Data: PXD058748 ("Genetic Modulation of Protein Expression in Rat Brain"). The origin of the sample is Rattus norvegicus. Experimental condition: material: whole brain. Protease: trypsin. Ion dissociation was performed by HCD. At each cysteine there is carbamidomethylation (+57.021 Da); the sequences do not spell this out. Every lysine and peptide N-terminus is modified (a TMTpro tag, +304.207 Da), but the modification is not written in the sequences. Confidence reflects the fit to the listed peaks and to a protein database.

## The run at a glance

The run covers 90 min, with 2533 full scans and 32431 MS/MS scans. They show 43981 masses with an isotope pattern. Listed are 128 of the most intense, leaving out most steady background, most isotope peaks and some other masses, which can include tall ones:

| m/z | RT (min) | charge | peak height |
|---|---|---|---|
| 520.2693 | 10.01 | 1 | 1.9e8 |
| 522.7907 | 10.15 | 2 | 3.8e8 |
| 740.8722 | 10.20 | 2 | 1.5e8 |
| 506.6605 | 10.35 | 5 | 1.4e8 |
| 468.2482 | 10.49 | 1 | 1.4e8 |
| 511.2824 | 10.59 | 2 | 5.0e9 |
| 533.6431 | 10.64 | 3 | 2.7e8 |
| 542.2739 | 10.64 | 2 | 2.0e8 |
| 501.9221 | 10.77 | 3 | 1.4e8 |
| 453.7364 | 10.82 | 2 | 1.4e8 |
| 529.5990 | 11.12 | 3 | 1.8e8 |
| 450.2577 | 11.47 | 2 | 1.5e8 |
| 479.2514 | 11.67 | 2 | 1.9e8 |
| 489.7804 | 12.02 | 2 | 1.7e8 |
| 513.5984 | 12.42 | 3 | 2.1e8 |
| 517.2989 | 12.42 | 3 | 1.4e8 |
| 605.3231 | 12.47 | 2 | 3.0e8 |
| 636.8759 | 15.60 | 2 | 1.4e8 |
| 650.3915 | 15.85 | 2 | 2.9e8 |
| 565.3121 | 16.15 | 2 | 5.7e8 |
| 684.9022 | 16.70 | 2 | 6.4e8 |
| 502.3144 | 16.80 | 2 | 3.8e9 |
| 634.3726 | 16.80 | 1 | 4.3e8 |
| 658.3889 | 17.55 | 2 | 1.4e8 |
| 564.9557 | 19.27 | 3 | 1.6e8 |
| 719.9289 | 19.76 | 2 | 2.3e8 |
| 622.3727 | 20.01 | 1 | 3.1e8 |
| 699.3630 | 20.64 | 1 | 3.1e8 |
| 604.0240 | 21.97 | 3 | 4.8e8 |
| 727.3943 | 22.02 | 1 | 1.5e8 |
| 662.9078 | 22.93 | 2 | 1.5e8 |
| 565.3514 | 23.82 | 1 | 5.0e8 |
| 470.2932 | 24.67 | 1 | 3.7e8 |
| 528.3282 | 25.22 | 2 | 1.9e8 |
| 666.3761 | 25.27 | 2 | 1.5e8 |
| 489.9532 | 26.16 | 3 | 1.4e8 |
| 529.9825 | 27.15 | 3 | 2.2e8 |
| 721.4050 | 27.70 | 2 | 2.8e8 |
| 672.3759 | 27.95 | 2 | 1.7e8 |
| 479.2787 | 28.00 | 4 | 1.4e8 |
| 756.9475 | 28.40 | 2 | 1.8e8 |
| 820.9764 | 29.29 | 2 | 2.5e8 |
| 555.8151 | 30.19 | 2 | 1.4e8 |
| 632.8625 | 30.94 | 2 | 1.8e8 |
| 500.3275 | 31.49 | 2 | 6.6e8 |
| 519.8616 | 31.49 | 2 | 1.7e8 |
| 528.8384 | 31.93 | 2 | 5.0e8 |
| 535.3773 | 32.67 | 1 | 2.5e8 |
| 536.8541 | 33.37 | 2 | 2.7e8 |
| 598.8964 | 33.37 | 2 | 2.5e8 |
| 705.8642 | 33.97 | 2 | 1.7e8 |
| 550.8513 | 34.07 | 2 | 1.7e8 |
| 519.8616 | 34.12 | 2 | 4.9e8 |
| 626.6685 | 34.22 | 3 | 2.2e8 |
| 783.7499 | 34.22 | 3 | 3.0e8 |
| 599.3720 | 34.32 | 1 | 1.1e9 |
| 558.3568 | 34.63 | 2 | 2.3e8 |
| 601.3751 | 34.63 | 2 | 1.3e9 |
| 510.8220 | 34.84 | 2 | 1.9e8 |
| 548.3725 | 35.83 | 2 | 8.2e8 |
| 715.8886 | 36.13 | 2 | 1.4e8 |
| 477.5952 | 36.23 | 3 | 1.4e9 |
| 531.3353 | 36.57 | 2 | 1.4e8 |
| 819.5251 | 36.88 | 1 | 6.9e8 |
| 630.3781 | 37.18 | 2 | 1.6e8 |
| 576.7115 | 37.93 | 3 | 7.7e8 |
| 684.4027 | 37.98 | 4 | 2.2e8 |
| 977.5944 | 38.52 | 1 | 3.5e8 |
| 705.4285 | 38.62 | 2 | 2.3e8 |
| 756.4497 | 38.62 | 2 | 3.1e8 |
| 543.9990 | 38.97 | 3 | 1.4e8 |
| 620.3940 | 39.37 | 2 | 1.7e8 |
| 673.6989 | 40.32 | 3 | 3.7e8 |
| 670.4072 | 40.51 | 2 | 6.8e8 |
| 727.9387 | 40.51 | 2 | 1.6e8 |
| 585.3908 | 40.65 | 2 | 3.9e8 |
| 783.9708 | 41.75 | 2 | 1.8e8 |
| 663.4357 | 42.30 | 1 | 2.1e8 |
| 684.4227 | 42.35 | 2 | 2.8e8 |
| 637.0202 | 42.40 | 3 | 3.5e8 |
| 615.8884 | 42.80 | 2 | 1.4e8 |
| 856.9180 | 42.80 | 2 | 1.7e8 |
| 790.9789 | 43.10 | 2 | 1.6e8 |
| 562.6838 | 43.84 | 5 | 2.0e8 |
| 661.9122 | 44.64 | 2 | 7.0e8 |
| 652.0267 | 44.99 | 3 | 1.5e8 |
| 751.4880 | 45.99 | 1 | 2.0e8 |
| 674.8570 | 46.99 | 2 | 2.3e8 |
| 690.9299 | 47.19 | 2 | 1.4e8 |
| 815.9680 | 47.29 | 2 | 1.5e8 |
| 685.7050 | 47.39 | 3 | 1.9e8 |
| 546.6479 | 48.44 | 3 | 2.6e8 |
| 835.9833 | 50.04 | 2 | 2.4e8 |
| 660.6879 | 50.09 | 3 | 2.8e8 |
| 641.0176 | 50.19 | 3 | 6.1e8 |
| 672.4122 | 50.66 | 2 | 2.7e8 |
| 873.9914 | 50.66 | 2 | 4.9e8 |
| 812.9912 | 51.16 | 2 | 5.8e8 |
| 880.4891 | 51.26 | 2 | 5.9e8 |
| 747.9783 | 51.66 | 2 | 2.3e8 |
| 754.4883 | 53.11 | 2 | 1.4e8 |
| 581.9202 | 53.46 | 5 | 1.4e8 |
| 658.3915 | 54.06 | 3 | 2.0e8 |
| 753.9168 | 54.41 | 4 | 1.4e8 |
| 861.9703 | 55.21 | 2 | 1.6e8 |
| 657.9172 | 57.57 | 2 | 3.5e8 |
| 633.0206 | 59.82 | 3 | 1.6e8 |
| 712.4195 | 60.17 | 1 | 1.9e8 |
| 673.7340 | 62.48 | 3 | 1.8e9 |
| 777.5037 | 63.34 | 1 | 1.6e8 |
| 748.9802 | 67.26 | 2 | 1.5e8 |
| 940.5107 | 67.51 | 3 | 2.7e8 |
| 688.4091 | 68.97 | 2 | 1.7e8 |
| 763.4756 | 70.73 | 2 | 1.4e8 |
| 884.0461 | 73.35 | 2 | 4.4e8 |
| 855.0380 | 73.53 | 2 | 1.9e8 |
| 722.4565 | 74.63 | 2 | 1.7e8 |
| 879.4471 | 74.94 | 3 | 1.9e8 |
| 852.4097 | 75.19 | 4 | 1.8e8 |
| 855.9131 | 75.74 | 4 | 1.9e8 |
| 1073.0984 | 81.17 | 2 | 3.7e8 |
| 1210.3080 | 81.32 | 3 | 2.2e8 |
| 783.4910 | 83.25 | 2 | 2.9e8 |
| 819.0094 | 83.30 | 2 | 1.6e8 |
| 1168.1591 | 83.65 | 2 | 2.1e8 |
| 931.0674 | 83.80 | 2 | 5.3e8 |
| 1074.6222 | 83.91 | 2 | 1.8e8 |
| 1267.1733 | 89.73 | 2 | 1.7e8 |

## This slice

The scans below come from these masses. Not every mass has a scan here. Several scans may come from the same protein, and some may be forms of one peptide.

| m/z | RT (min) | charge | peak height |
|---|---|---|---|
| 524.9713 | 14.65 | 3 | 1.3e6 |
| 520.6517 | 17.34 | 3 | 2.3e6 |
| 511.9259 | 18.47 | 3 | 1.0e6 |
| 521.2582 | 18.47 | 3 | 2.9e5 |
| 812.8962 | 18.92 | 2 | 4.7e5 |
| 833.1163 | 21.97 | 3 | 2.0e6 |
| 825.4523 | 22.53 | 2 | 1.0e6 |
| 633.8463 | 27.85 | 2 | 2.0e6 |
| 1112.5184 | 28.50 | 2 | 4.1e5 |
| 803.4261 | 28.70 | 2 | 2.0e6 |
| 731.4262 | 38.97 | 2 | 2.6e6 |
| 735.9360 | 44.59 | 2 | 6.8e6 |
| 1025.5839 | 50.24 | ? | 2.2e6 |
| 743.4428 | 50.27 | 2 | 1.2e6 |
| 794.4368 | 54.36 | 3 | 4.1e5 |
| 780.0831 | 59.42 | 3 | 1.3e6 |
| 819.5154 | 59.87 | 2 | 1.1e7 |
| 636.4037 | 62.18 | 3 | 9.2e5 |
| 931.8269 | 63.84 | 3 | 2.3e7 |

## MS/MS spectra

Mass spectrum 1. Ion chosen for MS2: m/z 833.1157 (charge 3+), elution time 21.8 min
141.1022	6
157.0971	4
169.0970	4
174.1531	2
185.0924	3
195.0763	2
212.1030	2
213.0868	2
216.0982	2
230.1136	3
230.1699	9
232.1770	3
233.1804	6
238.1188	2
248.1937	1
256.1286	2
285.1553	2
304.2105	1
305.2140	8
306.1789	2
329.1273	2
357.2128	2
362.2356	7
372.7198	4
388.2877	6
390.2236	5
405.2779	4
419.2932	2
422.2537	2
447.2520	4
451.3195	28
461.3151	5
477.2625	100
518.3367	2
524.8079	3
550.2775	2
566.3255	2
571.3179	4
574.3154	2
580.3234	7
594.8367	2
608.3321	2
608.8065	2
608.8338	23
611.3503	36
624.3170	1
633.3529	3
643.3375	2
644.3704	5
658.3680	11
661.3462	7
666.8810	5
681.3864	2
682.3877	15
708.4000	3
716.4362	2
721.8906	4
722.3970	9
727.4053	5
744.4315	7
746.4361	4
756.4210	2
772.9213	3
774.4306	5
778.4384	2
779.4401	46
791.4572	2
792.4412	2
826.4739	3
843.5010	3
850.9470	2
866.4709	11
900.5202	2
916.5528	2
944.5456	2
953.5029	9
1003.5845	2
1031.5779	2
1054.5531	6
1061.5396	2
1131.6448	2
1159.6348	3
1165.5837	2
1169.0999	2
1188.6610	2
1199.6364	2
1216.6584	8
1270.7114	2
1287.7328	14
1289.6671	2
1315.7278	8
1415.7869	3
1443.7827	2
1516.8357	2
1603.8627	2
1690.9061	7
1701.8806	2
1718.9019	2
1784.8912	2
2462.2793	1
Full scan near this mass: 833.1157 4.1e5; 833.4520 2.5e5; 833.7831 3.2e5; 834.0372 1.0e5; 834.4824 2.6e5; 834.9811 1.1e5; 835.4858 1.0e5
Assigned peaks:
m/z 451.3195: y1
m/z 611.3503: y2
m/z 306.1789: y2²⁺
m/z 682.3877: y3
m/z 779.4401: y4
m/z 390.2236: y4²⁺
m/z 866.4709: y5
m/z 953.5029: y6
m/z 1054.5531: y7
m/z 461.3151: b1
m/z 518.3367: b2
m/z 744.4315: b4
m/z 372.7198: b4²⁺
m/z 843.5010: b5
m/z 422.2537: b5²⁺
m/z 944.5456: b6
m/z 1031.5779: b7
m/z 1159.6348: b8
m/z 580.3234: b8²⁺
m/z 1216.6584: b9
m/z 608.8338: b9²⁺
m/z 1315.7278: b10
m/z 658.3680: b10²⁺
m/z 1443.7827: b11
m/z 722.3970: b11²⁺
m/z 772.9213: b12²⁺
m/z 1718.9019: b14
m/z 1165.5837: y8-NH3
m/z 661.3462: y10-NH3²⁺
m/z 727.4053: b4-NH3
m/z 826.4739: b5-NH3
m/z 571.3179: b8-H2O²⁺
m/z 1199.6364: b9-NH3
m/z 1701.8806: b14-NH3
m/z 850.9470: b14-H2O²⁺
m/z 716.4362: a4
m/z 916.5528: a6
m/z 1003.5845: a7
m/z 1131.6448: a8
m/z 1188.6610: a9
m/z 1287.7328: a10
m/z 1415.7869: a11
m/z 1690.9061: a14
m/z 141.1022: internal PA-CO
m/z 157.0971: internal GV
m/z 169.0970: internal PA
m/z 185.0924: internal SP
m/z 212.1030: internal QT-H2O
m/z 216.0982: internal SQ
m/z 230.1136: internal QT
m/z 238.1188: internal SPA-H2O
m/z 256.1286: internal SPA
m/z 285.1553: internal QGV
m/z 329.1273: internal PAC
m/z 305.2140: whole tag
Plausible peptides: {"RGPEVTSQGVQTSSPACK": 0.99}

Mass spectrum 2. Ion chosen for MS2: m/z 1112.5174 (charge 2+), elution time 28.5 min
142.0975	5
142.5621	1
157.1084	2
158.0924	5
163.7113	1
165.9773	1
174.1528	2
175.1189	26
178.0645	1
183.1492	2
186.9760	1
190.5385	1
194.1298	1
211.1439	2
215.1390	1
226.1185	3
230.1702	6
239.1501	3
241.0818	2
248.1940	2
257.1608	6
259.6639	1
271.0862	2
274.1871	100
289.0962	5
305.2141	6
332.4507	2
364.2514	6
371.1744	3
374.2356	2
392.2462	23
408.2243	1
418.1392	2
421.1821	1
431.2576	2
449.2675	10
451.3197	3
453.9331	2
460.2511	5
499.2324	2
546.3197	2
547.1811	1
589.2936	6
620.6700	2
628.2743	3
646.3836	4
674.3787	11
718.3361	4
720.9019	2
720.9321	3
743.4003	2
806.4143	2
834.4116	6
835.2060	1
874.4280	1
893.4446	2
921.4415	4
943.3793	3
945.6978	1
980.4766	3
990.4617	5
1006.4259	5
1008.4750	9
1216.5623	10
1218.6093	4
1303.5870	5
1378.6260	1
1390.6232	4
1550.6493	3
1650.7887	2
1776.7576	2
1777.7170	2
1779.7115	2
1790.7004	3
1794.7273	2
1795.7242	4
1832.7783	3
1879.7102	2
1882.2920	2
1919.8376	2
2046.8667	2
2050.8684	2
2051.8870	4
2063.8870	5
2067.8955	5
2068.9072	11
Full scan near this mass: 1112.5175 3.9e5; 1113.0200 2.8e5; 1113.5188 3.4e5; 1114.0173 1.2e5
Assigned peaks:
m/z 175.1189: y1
m/z 274.1871: y2
m/z 460.2511: y4
m/z 589.2936: y5
m/z 718.3361: y6
m/z 1006.4259: y8
m/z 1216.5623: y10
m/z 1303.5870: y11
m/z 1390.6232: y12
m/z 1550.6493: y13
m/z 1832.7783: y16
m/z 392.2462: b1
m/z 449.2675: b2
m/z 546.3197: b3
m/z 674.3787: b4
m/z 834.4116: b5
m/z 921.4415: b6
m/z 1008.4750: b7
m/z 1218.6093: b9
m/z 157.1084: y1-H2O
m/z 158.0924: y1-NH3
m/z 257.1608: y2-NH3
m/z 431.2576: b2-H2O
m/z 990.4617: b7-H2O
m/z 364.2514: a1
m/z 646.3836: a4
m/z 806.4143: a5
m/z 893.4446: a6
m/z 980.4766: a7
m/z 183.1492: internal PI-CO
m/z 211.1439: internal PI
m/z 226.1185: internal PQ
m/z 289.0962: internal QC
m/z 371.1744: internal PIC
m/z 418.1392: internal CQE
m/z 499.2324: internal PICQ
m/z 547.1811: internal CQEE
m/z 628.2743: internal PICQE
m/z 305.2141: whole tag
Plausible peptides: {"SGPQCSSPICQEEADVR": 0.99}

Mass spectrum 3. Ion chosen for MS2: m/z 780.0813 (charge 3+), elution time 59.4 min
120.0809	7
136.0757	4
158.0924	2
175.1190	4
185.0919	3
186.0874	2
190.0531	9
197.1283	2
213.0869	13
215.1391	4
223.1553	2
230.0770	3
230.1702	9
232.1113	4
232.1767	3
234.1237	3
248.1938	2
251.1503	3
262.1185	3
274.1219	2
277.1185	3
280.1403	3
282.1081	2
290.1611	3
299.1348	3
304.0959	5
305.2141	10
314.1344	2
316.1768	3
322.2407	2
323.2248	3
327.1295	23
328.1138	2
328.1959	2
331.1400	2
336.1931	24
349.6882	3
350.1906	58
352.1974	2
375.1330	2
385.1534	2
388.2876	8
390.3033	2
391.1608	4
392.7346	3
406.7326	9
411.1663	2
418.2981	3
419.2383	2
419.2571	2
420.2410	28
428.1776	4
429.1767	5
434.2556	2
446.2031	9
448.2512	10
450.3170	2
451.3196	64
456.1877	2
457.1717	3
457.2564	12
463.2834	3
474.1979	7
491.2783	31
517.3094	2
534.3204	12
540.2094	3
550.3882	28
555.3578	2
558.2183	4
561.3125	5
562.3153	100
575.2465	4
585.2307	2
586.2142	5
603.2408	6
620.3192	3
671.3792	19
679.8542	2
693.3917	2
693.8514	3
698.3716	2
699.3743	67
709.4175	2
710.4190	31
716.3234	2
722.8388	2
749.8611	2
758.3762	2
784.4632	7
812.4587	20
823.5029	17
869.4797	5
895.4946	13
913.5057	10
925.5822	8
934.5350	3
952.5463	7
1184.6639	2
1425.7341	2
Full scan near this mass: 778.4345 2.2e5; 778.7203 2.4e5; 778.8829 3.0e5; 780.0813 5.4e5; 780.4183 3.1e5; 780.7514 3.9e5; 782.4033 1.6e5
Assigned peaks:
m/z 451.3196: y1
m/z 550.3882: y2
m/z 710.4190: y3
m/z 823.5029: y4
m/z 952.5463: y5
m/z 1425.7341: y9
m/z 420.2410: b1
m/z 491.2783: b2
m/z 562.3153: b3
m/z 699.3743: b4
m/z 350.1906: b4²⁺
m/z 812.4587: b5
m/z 406.7326: b5²⁺
m/z 913.5057: b6
m/z 457.2564: b6²⁺
m/z 620.3192: b9²⁺
m/z 693.8514: b10²⁺
m/z 758.3762: b11²⁺
m/z 693.3917: y3-NH3
m/z 934.5350: y5-H2O
m/z 895.4946: b6-H2O
m/z 448.2512: b6-H2O²⁺
m/z 749.8611: b11-NH3²⁺
m/z 463.2834: a2
m/z 534.3204: a3
m/z 671.3792: a4
m/z 784.4632: a5
m/z 185.0919: internal PD-CO
m/z 197.1283: internal IT-H2O
m/z 213.0869: internal PD
m/z 215.1391: internal IT
m/z 223.1553: internal HI-CO
m/z 230.0770: internal DN
m/z 234.1237: internal NF-CO
m/z 251.1503: internal HI
m/z 262.1185: internal NF
m/z 274.1219: internal LC
m/z 277.1185: internal FE
m/z 280.1403: internal AAH
m/z 314.1344: internal TPD
m/z 327.1295: internal PDN
m/z 352.1974: internal HIT
m/z 391.1608: internal NFE
m/z 428.1776: internal TPDN
m/z 474.1979: internal PDNF
m/z 603.2408: internal PDNFE
m/z 716.3234: internal PDNFEL
m/z 120.0809: immonium F
m/z 305.2141: whole tag
Plausible peptides: {"DAAHITPDNFELCVK": 0.99}

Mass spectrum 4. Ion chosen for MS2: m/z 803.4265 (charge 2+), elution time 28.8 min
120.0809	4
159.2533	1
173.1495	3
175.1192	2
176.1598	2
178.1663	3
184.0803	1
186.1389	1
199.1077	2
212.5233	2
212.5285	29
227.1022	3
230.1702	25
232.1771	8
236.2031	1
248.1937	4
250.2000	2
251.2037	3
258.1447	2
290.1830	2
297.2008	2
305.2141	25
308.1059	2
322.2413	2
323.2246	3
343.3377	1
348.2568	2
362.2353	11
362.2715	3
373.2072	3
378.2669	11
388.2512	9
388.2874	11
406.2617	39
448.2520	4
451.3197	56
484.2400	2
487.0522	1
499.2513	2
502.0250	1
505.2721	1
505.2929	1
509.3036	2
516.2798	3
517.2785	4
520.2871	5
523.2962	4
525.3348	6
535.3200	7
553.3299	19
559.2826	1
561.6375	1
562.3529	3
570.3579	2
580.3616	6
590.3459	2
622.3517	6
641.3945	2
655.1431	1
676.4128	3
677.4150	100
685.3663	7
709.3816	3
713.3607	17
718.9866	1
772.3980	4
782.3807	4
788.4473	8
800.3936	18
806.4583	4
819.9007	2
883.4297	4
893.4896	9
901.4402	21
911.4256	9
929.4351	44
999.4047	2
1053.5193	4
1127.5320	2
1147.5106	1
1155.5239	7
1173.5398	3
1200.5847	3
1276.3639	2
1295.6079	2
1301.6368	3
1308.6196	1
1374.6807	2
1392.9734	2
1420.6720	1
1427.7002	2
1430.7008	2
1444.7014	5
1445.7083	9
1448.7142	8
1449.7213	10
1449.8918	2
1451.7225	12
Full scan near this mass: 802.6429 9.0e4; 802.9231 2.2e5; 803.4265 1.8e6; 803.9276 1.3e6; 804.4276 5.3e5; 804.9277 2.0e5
Assigned peaks:
m/z 451.3197: y1
m/z 580.3616: y2
m/z 677.4150: y3
m/z 806.4583: y4
m/z 893.4896: y5
m/z 1053.5193: y6
m/z 1200.5847: y7
m/z 406.2617: b1
m/z 553.3299: b2
m/z 713.3607: b3
m/z 800.3936: b4
m/z 929.4351: b5
m/z 1155.5239: b7
m/z 562.3529: y2-H2O
m/z 788.4473: y4-H2O
m/z 535.3200: b2-H2O
m/z 782.3807: b4-H2O
m/z 911.4256: b5-H2O
m/z 378.2669: a1
m/z 525.3348: a2
m/z 685.3663: a3
m/z 772.3980: a4
m/z 901.4402: a5
m/z 1127.5320: a7
m/z 199.1077: internal EP-CO
m/z 227.1022: internal EP
m/z 308.1059: internal FC
m/z 120.0809: immonium F
m/z 305.2141: whole tag
Plausible peptides: {"TFCSEPEK": 0.99}

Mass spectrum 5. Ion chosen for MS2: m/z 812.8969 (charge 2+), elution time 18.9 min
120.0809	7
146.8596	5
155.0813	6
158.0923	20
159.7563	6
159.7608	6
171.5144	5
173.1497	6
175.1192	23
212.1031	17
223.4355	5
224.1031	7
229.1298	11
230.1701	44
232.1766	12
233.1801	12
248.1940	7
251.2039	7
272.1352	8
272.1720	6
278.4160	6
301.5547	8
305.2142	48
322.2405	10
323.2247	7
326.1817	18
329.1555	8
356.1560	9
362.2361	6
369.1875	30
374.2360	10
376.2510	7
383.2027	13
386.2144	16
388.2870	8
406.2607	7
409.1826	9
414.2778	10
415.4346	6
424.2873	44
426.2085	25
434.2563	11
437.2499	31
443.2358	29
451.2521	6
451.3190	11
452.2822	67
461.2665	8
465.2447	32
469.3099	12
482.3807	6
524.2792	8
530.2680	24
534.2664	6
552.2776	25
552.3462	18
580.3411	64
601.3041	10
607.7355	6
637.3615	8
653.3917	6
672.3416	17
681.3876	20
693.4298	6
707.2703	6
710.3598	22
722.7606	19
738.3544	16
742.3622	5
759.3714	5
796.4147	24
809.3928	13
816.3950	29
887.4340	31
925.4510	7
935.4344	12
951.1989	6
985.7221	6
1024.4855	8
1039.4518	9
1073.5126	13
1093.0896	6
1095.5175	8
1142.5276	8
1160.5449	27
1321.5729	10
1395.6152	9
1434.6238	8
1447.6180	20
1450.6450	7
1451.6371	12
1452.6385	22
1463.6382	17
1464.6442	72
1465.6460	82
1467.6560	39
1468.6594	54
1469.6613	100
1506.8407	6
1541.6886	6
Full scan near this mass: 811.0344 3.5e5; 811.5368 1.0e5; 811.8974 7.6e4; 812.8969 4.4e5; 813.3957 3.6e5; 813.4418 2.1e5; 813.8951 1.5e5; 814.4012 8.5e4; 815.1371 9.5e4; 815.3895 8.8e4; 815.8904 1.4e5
Assigned peaks:
m/z 175.1192: y1
m/z 386.2144: y4
m/z 443.2358: y5
m/z 530.2680: y6
m/z 601.3041: y7
m/z 672.3416: y8
m/z 759.3714: y9
m/z 816.3950: y10
m/z 887.4340: y11
m/z 1073.5126: y12
m/z 1160.5449: y13
m/z 465.2447: b1
m/z 552.2776: b2
m/z 738.3544: b3
m/z 809.3928: b4
m/z 1024.4855: b7
m/z 1095.5175: b8
m/z 158.0923: y1-NH3
m/z 272.1352: y3-NH3
m/z 369.1875: y4-NH3
m/z 426.2085: y5-NH3
m/z 1142.5276: y13-H2O
m/z 534.2664: b2-H2O
m/z 935.4344: b6-H2O
m/z 437.2499: a1
m/z 524.2792: a2
m/z 710.3598: a3
m/z 212.1031: internal GPG
m/z 305.2142: whole tag
Plausible peptides: {"CSWAGSAASGPGGR": 0.99}

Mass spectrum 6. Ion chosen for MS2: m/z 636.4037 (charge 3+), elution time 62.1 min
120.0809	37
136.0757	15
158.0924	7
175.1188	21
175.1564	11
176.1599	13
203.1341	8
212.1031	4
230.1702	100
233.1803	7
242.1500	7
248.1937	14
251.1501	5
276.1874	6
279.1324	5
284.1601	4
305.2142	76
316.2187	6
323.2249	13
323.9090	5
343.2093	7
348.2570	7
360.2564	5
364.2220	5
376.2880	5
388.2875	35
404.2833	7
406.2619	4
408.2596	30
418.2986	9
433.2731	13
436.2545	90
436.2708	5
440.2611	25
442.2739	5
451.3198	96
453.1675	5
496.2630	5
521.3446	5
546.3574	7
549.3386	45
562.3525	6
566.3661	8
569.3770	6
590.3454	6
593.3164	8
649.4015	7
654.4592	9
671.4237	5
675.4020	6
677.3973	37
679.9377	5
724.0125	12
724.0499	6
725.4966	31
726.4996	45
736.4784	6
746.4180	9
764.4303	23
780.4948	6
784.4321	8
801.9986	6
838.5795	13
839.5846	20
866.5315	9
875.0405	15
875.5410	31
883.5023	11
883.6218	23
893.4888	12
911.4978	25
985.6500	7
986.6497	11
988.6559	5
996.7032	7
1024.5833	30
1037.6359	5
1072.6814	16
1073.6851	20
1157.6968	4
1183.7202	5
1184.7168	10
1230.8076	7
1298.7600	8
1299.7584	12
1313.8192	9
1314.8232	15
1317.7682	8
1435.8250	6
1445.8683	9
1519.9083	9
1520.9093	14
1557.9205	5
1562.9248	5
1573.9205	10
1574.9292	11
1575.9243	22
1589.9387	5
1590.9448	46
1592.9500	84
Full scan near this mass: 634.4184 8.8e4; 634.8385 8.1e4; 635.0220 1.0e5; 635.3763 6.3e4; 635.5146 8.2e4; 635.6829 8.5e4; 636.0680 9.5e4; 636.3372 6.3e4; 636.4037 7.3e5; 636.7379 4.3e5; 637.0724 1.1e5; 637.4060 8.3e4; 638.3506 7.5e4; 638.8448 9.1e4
Assigned peaks:
m/z 451.3198: y1
m/z 883.6218: y2
m/z 996.7032: y3
m/z 1230.8076: y5
m/z 679.9377: y6²⁺
m/z 736.4784: y7²⁺
m/z 436.2545: b1
m/z 549.3386: b2
m/z 677.3973: b3
m/z 764.4303: b4
m/z 911.4978: b5
m/z 1024.5833: b6
m/z 671.4237: y6-NH3²⁺
m/z 746.4180: b4-H2O
m/z 893.4888: b5-H2O
m/z 408.2596: a1
m/z 521.3446: a2
m/z 649.4015: a3
m/z 883.5023: a5
m/z 780.4948: internal SFIK
m/z 120.0809: immonium F
m/z 305.2142: whole tag
Plausible peptides: {"MLQSFIKK": 0.99}

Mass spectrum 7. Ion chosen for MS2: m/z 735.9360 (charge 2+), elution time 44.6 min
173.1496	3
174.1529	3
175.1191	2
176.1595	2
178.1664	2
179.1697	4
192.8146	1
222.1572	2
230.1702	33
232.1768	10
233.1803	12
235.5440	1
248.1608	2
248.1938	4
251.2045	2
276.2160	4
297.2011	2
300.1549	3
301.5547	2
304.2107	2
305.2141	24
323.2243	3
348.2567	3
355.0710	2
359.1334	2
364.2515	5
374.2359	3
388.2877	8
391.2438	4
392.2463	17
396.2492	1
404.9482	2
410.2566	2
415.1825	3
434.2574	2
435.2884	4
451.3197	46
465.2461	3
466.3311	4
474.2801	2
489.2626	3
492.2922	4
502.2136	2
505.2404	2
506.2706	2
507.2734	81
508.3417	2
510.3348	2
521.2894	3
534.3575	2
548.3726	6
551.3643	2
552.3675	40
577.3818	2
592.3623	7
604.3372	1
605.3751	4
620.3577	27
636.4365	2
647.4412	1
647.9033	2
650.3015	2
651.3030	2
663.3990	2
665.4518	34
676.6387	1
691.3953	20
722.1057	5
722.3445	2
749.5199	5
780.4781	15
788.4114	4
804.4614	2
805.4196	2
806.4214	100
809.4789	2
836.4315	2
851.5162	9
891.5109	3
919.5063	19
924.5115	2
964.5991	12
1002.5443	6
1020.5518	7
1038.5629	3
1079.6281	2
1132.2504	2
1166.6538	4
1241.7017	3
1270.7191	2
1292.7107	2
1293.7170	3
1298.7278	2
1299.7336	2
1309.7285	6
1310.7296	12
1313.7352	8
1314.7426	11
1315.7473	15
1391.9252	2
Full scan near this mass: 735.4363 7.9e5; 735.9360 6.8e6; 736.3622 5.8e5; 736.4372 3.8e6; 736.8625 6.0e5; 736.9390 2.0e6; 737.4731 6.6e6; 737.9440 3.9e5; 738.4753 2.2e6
Assigned peaks:
m/z 451.3197: y1
m/z 552.3675: y2
m/z 665.4518: y3
m/z 780.4781: y4
m/z 851.5162: y5
m/z 964.5991: y6
m/z 1079.6281: y7
m/z 392.2463: b1
m/z 507.2734: b2
m/z 620.3577: b3
m/z 691.3953: b4
m/z 806.4214: b5
m/z 919.5063: b6
m/z 1020.5518: b7
m/z 534.3575: y2-H2O
m/z 647.4412: y3-H2O
m/z 489.2626: b2-H2O
m/z 788.4114: b5-H2O
m/z 1002.5443: b7-H2O
m/z 364.2515: a1
m/z 592.3623: a3
m/z 663.3990: a4
m/z 891.5109: a6
m/z 300.1549: internal DLA
m/z 415.1825: internal DLAD
m/z 305.2141: whole tag
Plausible peptides: {"SDLADITK": 0.99}

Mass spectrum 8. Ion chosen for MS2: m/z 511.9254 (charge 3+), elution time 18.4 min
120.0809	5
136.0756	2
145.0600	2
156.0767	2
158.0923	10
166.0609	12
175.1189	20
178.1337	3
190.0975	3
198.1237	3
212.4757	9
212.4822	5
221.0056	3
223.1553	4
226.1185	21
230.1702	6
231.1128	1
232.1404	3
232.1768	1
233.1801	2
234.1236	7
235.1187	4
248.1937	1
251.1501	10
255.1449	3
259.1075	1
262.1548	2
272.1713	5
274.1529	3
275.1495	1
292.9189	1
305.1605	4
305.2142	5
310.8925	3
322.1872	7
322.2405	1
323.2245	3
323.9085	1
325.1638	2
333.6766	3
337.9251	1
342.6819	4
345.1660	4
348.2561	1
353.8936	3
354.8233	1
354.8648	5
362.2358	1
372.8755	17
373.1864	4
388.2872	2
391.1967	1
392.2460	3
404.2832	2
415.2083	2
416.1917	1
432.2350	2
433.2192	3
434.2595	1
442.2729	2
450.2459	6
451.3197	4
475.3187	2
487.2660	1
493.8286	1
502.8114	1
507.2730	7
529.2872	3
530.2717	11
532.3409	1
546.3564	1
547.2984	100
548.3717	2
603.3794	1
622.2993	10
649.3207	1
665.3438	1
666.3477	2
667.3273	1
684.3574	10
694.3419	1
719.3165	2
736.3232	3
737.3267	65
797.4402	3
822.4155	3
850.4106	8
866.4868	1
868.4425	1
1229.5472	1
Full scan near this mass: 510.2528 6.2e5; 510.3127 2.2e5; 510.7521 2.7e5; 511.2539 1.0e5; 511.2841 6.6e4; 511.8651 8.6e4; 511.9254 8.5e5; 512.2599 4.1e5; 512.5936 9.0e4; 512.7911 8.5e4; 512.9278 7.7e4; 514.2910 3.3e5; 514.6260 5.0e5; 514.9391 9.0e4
Assigned peaks:
m/z 175.1189: y1
m/z 322.1872: y2
m/z 450.2459: y3
m/z 547.2984: y4
m/z 274.1529: y4²⁺
m/z 684.3574: y5
m/z 342.6819: y5²⁺
m/z 797.4402: y6
m/z 392.2460: b1
m/z 507.2730: b2
m/z 622.2993: b3
m/z 737.3267: b4
m/z 850.4106: b5
m/z 158.0923: y1-NH3
m/z 305.1605: y2-NH3
m/z 432.2350: y3-H2O
m/z 433.2192: y3-NH3
m/z 529.2872: y4-H2O
m/z 530.2717: y4-NH3
m/z 667.3273: y5-NH3
m/z 719.3165: b4-H2O
m/z 822.4155: a5
m/z 198.1237: internal PQ-CO
m/z 223.1553: internal IH-CO
m/z 226.1185: internal PQ
m/z 235.1187: internal HP
m/z 251.1501: internal IH
m/z 373.1864: internal PQF
m/z 120.0809: immonium F
m/z 305.2142: whole tag
Plausible peptides: {"SDDDIHPQFR": 0.99}

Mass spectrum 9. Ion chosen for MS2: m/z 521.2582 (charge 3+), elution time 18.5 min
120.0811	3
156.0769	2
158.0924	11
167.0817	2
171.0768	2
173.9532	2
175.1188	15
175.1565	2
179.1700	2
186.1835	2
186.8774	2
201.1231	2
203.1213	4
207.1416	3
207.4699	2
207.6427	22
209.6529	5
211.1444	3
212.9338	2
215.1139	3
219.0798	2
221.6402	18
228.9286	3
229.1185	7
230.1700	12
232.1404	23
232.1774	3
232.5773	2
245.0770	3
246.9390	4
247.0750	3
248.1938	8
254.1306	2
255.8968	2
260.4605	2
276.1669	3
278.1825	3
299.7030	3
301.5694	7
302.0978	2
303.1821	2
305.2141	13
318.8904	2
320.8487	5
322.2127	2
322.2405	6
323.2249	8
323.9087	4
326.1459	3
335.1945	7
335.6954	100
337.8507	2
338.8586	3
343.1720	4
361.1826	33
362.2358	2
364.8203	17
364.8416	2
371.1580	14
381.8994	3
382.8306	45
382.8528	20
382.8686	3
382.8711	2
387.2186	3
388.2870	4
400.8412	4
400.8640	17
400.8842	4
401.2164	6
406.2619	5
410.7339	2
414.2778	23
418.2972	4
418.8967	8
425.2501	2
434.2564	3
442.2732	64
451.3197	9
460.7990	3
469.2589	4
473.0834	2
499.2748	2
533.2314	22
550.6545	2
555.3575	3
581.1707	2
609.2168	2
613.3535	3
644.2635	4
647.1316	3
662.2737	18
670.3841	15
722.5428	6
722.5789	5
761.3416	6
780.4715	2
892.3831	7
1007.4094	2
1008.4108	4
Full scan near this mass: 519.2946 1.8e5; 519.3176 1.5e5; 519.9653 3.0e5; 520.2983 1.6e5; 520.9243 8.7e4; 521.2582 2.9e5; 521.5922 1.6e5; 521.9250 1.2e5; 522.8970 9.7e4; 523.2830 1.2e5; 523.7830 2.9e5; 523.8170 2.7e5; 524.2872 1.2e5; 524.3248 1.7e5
Assigned peaks:
m/z 175.1188: y1
m/z 232.1404: y2
m/z 361.1826: y3
m/z 533.2314: y5
m/z 662.2737: y6
m/z 761.3416: y7
m/z 892.3831: y8
m/z 1007.4094: y9
m/z 442.2732: b1
m/z 221.6402: b1²⁺
m/z 555.3575: b2
m/z 278.1825: b2²⁺
m/z 670.3841: b3
m/z 335.6954: b3²⁺
m/z 401.2164: b4²⁺
m/z 158.0924: y1-NH3
m/z 215.1139: y2-NH3
m/z 343.1720: y3-H2O
m/z 644.2635: y6-H2O
m/z 414.2778: a1
m/z 201.1231: internal ID-CO
m/z 219.0798: internal DM-CO
m/z 229.1185: internal ID
m/z 245.0770: internal DE
m/z 247.0750: internal DM
m/z 302.0978: internal EGD
m/z 305.2141: whole tag
Plausible peptides: {"HIDMVEGDEGR": 0.99}

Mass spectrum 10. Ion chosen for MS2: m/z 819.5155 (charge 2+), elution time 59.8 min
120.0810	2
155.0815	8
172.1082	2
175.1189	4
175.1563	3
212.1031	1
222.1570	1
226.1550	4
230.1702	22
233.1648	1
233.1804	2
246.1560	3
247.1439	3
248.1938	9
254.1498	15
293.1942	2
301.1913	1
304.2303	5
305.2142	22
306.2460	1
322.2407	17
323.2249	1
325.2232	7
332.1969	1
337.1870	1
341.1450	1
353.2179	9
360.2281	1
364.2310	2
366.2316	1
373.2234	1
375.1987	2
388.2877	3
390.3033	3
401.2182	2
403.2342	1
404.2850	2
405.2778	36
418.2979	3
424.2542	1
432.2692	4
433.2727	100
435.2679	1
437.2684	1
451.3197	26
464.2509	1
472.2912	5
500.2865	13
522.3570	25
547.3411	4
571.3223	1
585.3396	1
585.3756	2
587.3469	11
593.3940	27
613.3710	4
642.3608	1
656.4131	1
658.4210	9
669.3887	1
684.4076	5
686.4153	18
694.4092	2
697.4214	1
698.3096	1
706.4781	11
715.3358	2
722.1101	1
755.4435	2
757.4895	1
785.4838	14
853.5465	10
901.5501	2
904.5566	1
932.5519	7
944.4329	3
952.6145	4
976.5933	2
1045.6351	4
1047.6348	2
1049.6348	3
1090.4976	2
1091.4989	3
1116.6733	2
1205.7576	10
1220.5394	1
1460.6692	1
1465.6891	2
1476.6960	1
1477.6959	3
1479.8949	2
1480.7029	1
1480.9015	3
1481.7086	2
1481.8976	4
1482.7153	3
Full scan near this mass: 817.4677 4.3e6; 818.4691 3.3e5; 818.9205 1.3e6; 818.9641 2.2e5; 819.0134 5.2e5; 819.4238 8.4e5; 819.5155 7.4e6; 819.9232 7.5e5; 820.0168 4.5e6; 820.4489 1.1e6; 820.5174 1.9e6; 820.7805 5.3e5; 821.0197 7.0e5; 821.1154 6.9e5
Assigned peaks:
m/z 451.3197: y1
m/z 522.3570: y2
m/z 593.3940: y3
m/z 706.4781: y4
m/z 853.5465: y5
m/z 952.6145: y6
m/z 1205.7576: y9
m/z 433.2727: b1
m/z 587.3469: b3
m/z 686.4153: b4
m/z 785.4838: b5
m/z 932.5519: b6
m/z 1045.6351: b7
m/z 1116.6733: b8
m/z 669.3887: b4-NH3
m/z 405.2778: a1
m/z 658.4210: a4
m/z 757.4895: a5
m/z 904.5566: a6
m/z 155.0815: internal PG
m/z 247.1439: internal VF
m/z 254.1498: internal PGV
m/z 332.1969: internal FIA
m/z 353.2179: internal PGVV
m/z 360.2281: internal VFI
m/z 403.2342: internal GVVF
m/z 500.2865: internal PGVVF
m/z 613.3710: internal PGVVFI
m/z 120.0810: immonium F
m/z 305.2142: whole tag
Plausible peptides: {"QPGVVFIAAK": 0.99}
Probable second peptide in the scan: IEFPMPNEEAR (2+, m/z 818.92): y1 175.1189, y2 246.1560, y3 375.1987, b2 547.3411, b3 694.4092, y6 715.3358, y9 1090.4976

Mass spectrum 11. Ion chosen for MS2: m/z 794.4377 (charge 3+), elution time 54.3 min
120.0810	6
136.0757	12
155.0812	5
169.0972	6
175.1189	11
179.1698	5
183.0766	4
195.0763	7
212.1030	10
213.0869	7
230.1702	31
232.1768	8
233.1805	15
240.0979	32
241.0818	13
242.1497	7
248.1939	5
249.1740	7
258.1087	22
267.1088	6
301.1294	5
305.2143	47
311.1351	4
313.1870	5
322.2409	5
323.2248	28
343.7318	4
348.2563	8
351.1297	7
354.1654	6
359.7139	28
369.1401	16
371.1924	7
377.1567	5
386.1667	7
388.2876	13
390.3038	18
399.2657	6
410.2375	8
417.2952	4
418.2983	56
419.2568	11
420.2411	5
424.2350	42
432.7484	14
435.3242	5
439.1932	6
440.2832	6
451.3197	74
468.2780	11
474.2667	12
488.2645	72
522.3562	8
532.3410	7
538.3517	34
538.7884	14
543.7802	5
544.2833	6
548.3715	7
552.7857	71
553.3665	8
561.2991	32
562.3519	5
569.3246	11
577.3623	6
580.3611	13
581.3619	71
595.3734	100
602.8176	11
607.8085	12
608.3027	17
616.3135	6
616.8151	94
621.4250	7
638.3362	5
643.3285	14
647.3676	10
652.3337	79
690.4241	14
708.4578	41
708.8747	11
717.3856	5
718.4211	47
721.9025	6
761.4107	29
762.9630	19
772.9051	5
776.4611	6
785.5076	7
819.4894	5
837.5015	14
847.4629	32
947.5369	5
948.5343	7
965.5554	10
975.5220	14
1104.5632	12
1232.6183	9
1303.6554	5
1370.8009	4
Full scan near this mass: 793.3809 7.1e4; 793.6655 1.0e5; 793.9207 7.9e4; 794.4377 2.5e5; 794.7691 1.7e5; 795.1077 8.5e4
Assigned peaks:
m/z 451.3197: y1
m/z 538.3517: y2
m/z 595.3734: y3
m/z 708.4578: y4
m/z 837.5015: y5
m/z 419.2568: y5²⁺
m/z 965.5554: y6
m/z 418.2983: b1
m/z 581.3619: b2
m/z 718.4211: b3
m/z 359.7139: b3²⁺
m/z 847.4629: b4
m/z 424.2350: b4²⁺
m/z 975.5220: b5
m/z 488.2645: b5²⁺
m/z 1104.5632: b6
m/z 552.7857: b6²⁺
m/z 1232.6183: b7
m/z 616.8151: b7²⁺
m/z 1303.6554: b8
m/z 652.3337: b8²⁺
m/z 708.8747: b9²⁺
m/z 772.9051: b10²⁺
m/z 577.3623: y3-H2O
m/z 819.4894: y5-H2O
m/z 948.5343: y6-NH3
m/z 543.7802: b6-H2O²⁺
m/z 607.8085: b7-H2O²⁺
m/z 608.3027: b7-NH3²⁺
m/z 643.3285: b8-H2O²⁺
m/z 390.3038: a1
m/z 553.3665: a2
m/z 690.4241: a3
m/z 240.0979: internal EQ-H2O
m/z 242.1497: internal LQ
m/z 258.1087: internal EQ
m/z 267.1088: internal HE
m/z 301.1294: internal YH
m/z 313.1870: internal QAL
m/z 371.1924: internal LQE
m/z 386.1667: internal QEQ
m/z 136.0757: immonium Y
m/z 305.2143: whole tag
m/z 544.2833: b6-H2O²⁺ 13C
Plausible peptides: {"IYHEQEQALQELGSK": 0.99}

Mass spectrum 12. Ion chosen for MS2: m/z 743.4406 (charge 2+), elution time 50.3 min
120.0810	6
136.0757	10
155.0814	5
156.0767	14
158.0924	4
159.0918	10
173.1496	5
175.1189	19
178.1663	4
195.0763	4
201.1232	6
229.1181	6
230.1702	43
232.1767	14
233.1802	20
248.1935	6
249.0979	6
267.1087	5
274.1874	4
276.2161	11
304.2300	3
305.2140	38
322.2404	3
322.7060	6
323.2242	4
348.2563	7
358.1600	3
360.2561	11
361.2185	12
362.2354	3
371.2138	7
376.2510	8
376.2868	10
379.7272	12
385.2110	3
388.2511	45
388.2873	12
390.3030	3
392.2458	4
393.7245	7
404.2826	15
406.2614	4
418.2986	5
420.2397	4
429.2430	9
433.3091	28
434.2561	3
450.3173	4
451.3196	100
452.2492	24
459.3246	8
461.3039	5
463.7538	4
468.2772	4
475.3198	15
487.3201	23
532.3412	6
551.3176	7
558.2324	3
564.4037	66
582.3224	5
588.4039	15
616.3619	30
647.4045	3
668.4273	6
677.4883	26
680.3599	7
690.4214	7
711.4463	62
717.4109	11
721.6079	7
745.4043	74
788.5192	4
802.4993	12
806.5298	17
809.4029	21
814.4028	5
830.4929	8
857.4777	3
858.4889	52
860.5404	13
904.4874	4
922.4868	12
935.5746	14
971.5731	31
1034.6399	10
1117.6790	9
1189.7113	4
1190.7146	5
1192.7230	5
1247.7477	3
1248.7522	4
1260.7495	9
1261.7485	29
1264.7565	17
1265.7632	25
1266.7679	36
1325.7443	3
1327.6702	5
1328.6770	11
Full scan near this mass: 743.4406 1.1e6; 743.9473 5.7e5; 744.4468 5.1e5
Assigned peaks:
m/z 451.3196: y1
m/z 564.4037: y2
m/z 677.4883: y3
m/z 806.5298: y4
m/z 935.5746: y5
m/z 1034.6399: y6
m/z 452.2492: b1
m/z 551.3176: b2
m/z 680.3599: b3
m/z 809.4029: b4
m/z 922.4868: b5
m/z 433.3091: y1-H2O
m/z 788.5192: y4-H2O
m/z 487.3201: b2-CH4SO
m/z 616.3619: b3-CH4SO
m/z 745.4043: b4-CH4SO
m/z 858.4889: b5-CH4SO
m/z 971.5731: b6-CH4SO
m/z 711.4463: precursor-CH4SO²⁺
m/z 358.1600: internal VEE
m/z 305.2140: whole tag
Plausible peptides: {"M[Oxidation]VEEILK": 0.90}

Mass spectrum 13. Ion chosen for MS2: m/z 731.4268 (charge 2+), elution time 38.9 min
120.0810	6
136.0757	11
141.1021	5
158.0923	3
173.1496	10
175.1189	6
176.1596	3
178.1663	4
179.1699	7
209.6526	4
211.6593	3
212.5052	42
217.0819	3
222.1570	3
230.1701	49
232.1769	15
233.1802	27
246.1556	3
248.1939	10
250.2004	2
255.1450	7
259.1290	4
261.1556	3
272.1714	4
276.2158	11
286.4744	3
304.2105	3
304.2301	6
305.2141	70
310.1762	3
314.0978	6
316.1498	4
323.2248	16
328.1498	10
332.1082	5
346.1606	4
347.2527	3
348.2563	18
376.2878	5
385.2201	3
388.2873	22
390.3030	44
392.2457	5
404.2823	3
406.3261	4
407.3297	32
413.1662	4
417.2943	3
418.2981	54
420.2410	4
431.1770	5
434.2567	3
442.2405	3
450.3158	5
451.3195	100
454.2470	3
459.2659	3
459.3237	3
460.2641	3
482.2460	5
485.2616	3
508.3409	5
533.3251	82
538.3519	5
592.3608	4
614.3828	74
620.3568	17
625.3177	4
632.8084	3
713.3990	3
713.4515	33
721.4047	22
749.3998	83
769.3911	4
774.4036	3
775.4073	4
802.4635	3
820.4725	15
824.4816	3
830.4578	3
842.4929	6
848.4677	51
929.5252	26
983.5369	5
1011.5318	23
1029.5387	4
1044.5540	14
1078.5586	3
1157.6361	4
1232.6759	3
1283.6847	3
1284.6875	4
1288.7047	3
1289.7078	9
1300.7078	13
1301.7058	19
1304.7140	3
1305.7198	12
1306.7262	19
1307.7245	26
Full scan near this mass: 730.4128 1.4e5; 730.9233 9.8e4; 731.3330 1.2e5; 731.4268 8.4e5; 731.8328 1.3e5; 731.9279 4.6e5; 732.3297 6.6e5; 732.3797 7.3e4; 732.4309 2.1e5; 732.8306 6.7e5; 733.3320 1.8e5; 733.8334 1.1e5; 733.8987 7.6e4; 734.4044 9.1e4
Assigned peaks:
m/z 451.3195: y1
m/z 614.3828: y2
m/z 713.4515: y3
m/z 842.4929: y4
m/z 929.5252: y5
m/z 1044.5540: y6
m/z 418.2981: b1
m/z 533.3251: b2
m/z 620.3568: b3
m/z 749.3998: b4
m/z 848.4677: b5
m/z 1011.5318: b6
m/z 824.4816: y4-H2O
m/z 830.4578: b5-H2O
m/z 390.3030: a1
m/z 592.3608: a3
m/z 721.4047: a4
m/z 820.4725: a5
m/z 983.5369: a6
m/z 217.0819: internal SE
m/z 314.0978: internal DSE-H2O
m/z 316.1498: internal SEV
m/z 332.1082: internal DSE
m/z 431.1770: internal DSEV
m/z 136.0757: immonium Y
m/z 305.2141: whole tag
Plausible peptides: {"IDSEVYK": 0.99}

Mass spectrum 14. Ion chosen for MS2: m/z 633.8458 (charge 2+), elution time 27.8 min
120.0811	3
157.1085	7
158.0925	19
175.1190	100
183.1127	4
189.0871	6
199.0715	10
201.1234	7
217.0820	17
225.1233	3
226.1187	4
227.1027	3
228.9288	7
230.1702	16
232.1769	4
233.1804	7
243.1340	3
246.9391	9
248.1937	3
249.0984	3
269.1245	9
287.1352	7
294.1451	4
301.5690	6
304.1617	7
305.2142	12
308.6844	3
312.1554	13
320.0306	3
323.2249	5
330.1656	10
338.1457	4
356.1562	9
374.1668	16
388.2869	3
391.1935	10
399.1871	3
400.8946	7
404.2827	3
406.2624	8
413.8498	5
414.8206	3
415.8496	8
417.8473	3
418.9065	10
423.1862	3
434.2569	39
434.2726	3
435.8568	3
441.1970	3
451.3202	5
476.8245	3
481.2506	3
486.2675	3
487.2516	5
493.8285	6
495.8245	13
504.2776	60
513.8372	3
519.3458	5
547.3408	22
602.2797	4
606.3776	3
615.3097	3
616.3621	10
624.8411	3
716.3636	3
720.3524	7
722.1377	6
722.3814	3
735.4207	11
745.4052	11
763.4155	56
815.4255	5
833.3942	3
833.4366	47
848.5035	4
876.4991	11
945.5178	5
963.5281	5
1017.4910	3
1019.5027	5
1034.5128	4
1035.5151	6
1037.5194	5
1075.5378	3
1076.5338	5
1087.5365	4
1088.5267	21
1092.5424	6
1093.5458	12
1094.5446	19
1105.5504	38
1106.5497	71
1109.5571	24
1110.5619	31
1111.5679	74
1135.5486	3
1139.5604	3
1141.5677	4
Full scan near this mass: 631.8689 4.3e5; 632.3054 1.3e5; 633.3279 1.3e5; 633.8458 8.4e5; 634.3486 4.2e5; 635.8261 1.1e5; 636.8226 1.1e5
Assigned peaks:
m/z 175.1190: y1
m/z 304.1617: y2
m/z 391.1935: y3
m/z 504.2776: y4
m/z 720.3524: y6
m/z 833.4366: y7
m/z 434.2569: b1
m/z 547.3408: b2
m/z 763.4155: b4
m/z 876.4991: b5
m/z 963.5281: b6
m/z 157.1085: y1-H2O
m/z 158.0925: y1-NH3
m/z 287.1352: y2-NH3
m/z 374.1668: y3-NH3
m/z 486.2675: y4-H2O
m/z 487.2516: y4-NH3
m/z 615.3097: y5-H2O
m/z 815.4255: y7-H2O
m/z 616.3621: b3-H2O
m/z 745.4052: b4-H2O
m/z 945.5178: b6-H2O
m/z 406.2624: a1
m/z 519.3458: a2
m/z 606.3776: a3
m/z 735.4207: a4
m/z 848.5035: a5
m/z 624.8411: precursor-H2O²⁺
m/z 183.1127: internal LS-H2O
m/z 189.0871: internal SE-CO
m/z 199.0715: internal SE-H2O
m/z 201.1234: internal LS
m/z 217.0820: internal SE
m/z 225.1233: internal EI-H2O
m/z 243.1340: internal EI
m/z 312.1554: internal LSE-H2O
m/z 330.1656: internal LSE
m/z 305.2142: whole tag
Plausible peptides: {"ELSEISER": 0.98}

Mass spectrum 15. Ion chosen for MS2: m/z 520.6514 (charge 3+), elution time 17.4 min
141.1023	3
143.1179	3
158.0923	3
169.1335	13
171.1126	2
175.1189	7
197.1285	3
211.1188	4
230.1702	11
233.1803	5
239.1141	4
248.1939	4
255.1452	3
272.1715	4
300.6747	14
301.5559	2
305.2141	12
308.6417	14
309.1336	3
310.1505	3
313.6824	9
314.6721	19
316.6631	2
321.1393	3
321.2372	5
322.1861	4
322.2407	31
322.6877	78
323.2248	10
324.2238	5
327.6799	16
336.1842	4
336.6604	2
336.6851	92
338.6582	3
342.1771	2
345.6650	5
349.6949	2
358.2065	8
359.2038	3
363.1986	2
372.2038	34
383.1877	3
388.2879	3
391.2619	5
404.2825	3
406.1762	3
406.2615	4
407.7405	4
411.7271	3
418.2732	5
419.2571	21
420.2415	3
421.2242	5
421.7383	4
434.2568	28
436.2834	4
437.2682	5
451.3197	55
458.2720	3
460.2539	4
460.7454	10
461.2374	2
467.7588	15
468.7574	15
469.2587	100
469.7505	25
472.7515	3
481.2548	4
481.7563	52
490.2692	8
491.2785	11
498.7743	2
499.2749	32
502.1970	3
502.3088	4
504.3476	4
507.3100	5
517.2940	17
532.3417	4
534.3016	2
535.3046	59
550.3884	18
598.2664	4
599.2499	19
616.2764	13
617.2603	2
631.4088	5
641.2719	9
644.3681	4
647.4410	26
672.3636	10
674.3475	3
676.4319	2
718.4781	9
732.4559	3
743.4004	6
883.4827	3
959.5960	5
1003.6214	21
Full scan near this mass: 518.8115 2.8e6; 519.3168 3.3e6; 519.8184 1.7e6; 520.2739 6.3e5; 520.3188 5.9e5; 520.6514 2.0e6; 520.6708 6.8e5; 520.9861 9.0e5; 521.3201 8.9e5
Assigned peaks:
m/z 451.3197: y1
m/z 550.3884: y2
m/z 647.4410: y3
m/z 324.2238: y3²⁺
m/z 718.4781: y4
m/z 434.2568: b1
m/z 535.3046: b2
m/z 672.3636: b3
m/z 336.6851: b3²⁺
m/z 743.4004: b4
m/z 372.2038: b4²⁺
m/z 421.7383: b5²⁺
m/z 436.2834: y6-NH3²⁺
m/z 517.2940: b2-H2O
m/z 327.6799: b3-H2O²⁺
m/z 363.1986: b4-H2O²⁺
m/z 406.2615: a1
m/z 507.3100: a2
m/z 644.3681: a3
m/z 310.1505: internal THA
m/z 305.2141: whole tag
Plausible peptides: {"ETHAVAPVK": 0.99}

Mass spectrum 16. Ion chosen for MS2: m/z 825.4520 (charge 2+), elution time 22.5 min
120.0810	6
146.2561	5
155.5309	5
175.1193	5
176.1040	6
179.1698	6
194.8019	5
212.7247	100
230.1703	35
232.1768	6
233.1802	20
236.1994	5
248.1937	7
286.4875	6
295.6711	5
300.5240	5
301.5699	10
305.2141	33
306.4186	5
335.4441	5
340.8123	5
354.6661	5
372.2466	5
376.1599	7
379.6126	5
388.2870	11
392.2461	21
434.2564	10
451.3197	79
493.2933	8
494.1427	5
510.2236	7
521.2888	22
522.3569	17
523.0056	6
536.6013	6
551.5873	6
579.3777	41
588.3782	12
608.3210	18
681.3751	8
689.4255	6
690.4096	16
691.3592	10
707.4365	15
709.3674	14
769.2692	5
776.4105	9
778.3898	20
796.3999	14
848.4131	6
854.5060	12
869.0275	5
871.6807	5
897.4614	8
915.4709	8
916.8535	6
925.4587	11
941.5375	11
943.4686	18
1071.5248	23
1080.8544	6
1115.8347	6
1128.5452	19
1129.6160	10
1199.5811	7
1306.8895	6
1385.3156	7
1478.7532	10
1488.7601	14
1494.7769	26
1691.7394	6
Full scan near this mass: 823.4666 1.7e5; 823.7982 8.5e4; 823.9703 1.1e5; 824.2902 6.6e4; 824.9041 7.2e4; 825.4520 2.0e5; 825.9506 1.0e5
Assigned peaks:
m/z 451.3197: y1
m/z 522.3569: y2
m/z 579.3777: y3
m/z 707.4365: y4
m/z 854.5060: y5
m/z 941.5375: y6
m/z 1129.6160: y8
m/z 392.2461: b1
m/z 521.2888: b2
m/z 608.3210: b3
m/z 709.3674: b4
m/z 796.3999: b5
m/z 943.4686: b6
m/z 1071.5248: b7
m/z 1128.5452: b8
m/z 1199.5811: b9
m/z 689.4255: y4-H2O
m/z 690.4096: y4-NH3
m/z 691.3592: b4-H2O
m/z 778.3898: b5-H2O
m/z 925.4587: b6-H2O
m/z 493.2933: a2
m/z 681.3751: a4
m/z 915.4709: a6
m/z 120.0810: immonium F
m/z 305.2141: whole tag
Plausible peptides: {"SESTSFQGAK": 0.99}

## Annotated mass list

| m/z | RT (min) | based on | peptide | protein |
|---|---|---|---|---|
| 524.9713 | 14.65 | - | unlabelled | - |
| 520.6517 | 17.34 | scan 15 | ETHAVAPVK | Hk2 |
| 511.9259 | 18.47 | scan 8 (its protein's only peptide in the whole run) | SDDDIHPQFR | Ntaq1 (rests on one peptide) |
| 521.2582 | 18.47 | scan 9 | HIDMVEGDEGR | Hk2 |
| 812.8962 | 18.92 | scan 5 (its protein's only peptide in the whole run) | CSWAGSAASGPGGR | Map7d2 (rests on one peptide) |
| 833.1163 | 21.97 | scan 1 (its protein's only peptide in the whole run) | RGPEVTSQGVQTSSPACK | Atxn2 (rests on one peptide) |
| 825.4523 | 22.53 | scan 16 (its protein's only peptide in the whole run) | SESTSFQGAK | Elfn1 (rests on one peptide) |
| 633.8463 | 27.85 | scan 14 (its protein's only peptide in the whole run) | ELSEISER | Slc4a1ap (rests on one peptide) |
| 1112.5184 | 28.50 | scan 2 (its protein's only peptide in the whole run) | SGPQCSSPICQEEADVR | Palmd (rests on one peptide) |
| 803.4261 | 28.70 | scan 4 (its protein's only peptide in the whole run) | TFCSEPEK | Cp (rests on one peptide) |
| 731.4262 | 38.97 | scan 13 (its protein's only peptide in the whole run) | IDSEVYK | Hcn2 (or a close relative) (rests on one peptide) |
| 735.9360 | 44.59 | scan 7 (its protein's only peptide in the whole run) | SDLADITK | Nat8f4 (rests on one peptide) |
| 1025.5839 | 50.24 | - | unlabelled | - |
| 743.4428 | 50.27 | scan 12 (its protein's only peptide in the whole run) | M[Oxidation]VEEILK | Fgg (rests on one peptide) |
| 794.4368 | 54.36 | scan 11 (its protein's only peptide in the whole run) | IYHEQEQALQELGSK | Rufy2 (rests on one peptide) |
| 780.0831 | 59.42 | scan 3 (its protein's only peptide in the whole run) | DAAHITPDNFELCVK | Gbf1 (rests on one peptide) |
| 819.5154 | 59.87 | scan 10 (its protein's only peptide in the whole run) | QPGVVFIAAK | Ctsd (rests on one peptide) |
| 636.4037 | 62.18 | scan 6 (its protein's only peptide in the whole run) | MLQSFIKK | Atp5mpl (rests on one peptide) |
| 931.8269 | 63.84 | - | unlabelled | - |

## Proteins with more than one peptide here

- Scans 9 and 15: 2 peptides of Hexokinase-2 (Hk2, P27881). These scans cover residues 244-254 and 502-510 of its 917 residues.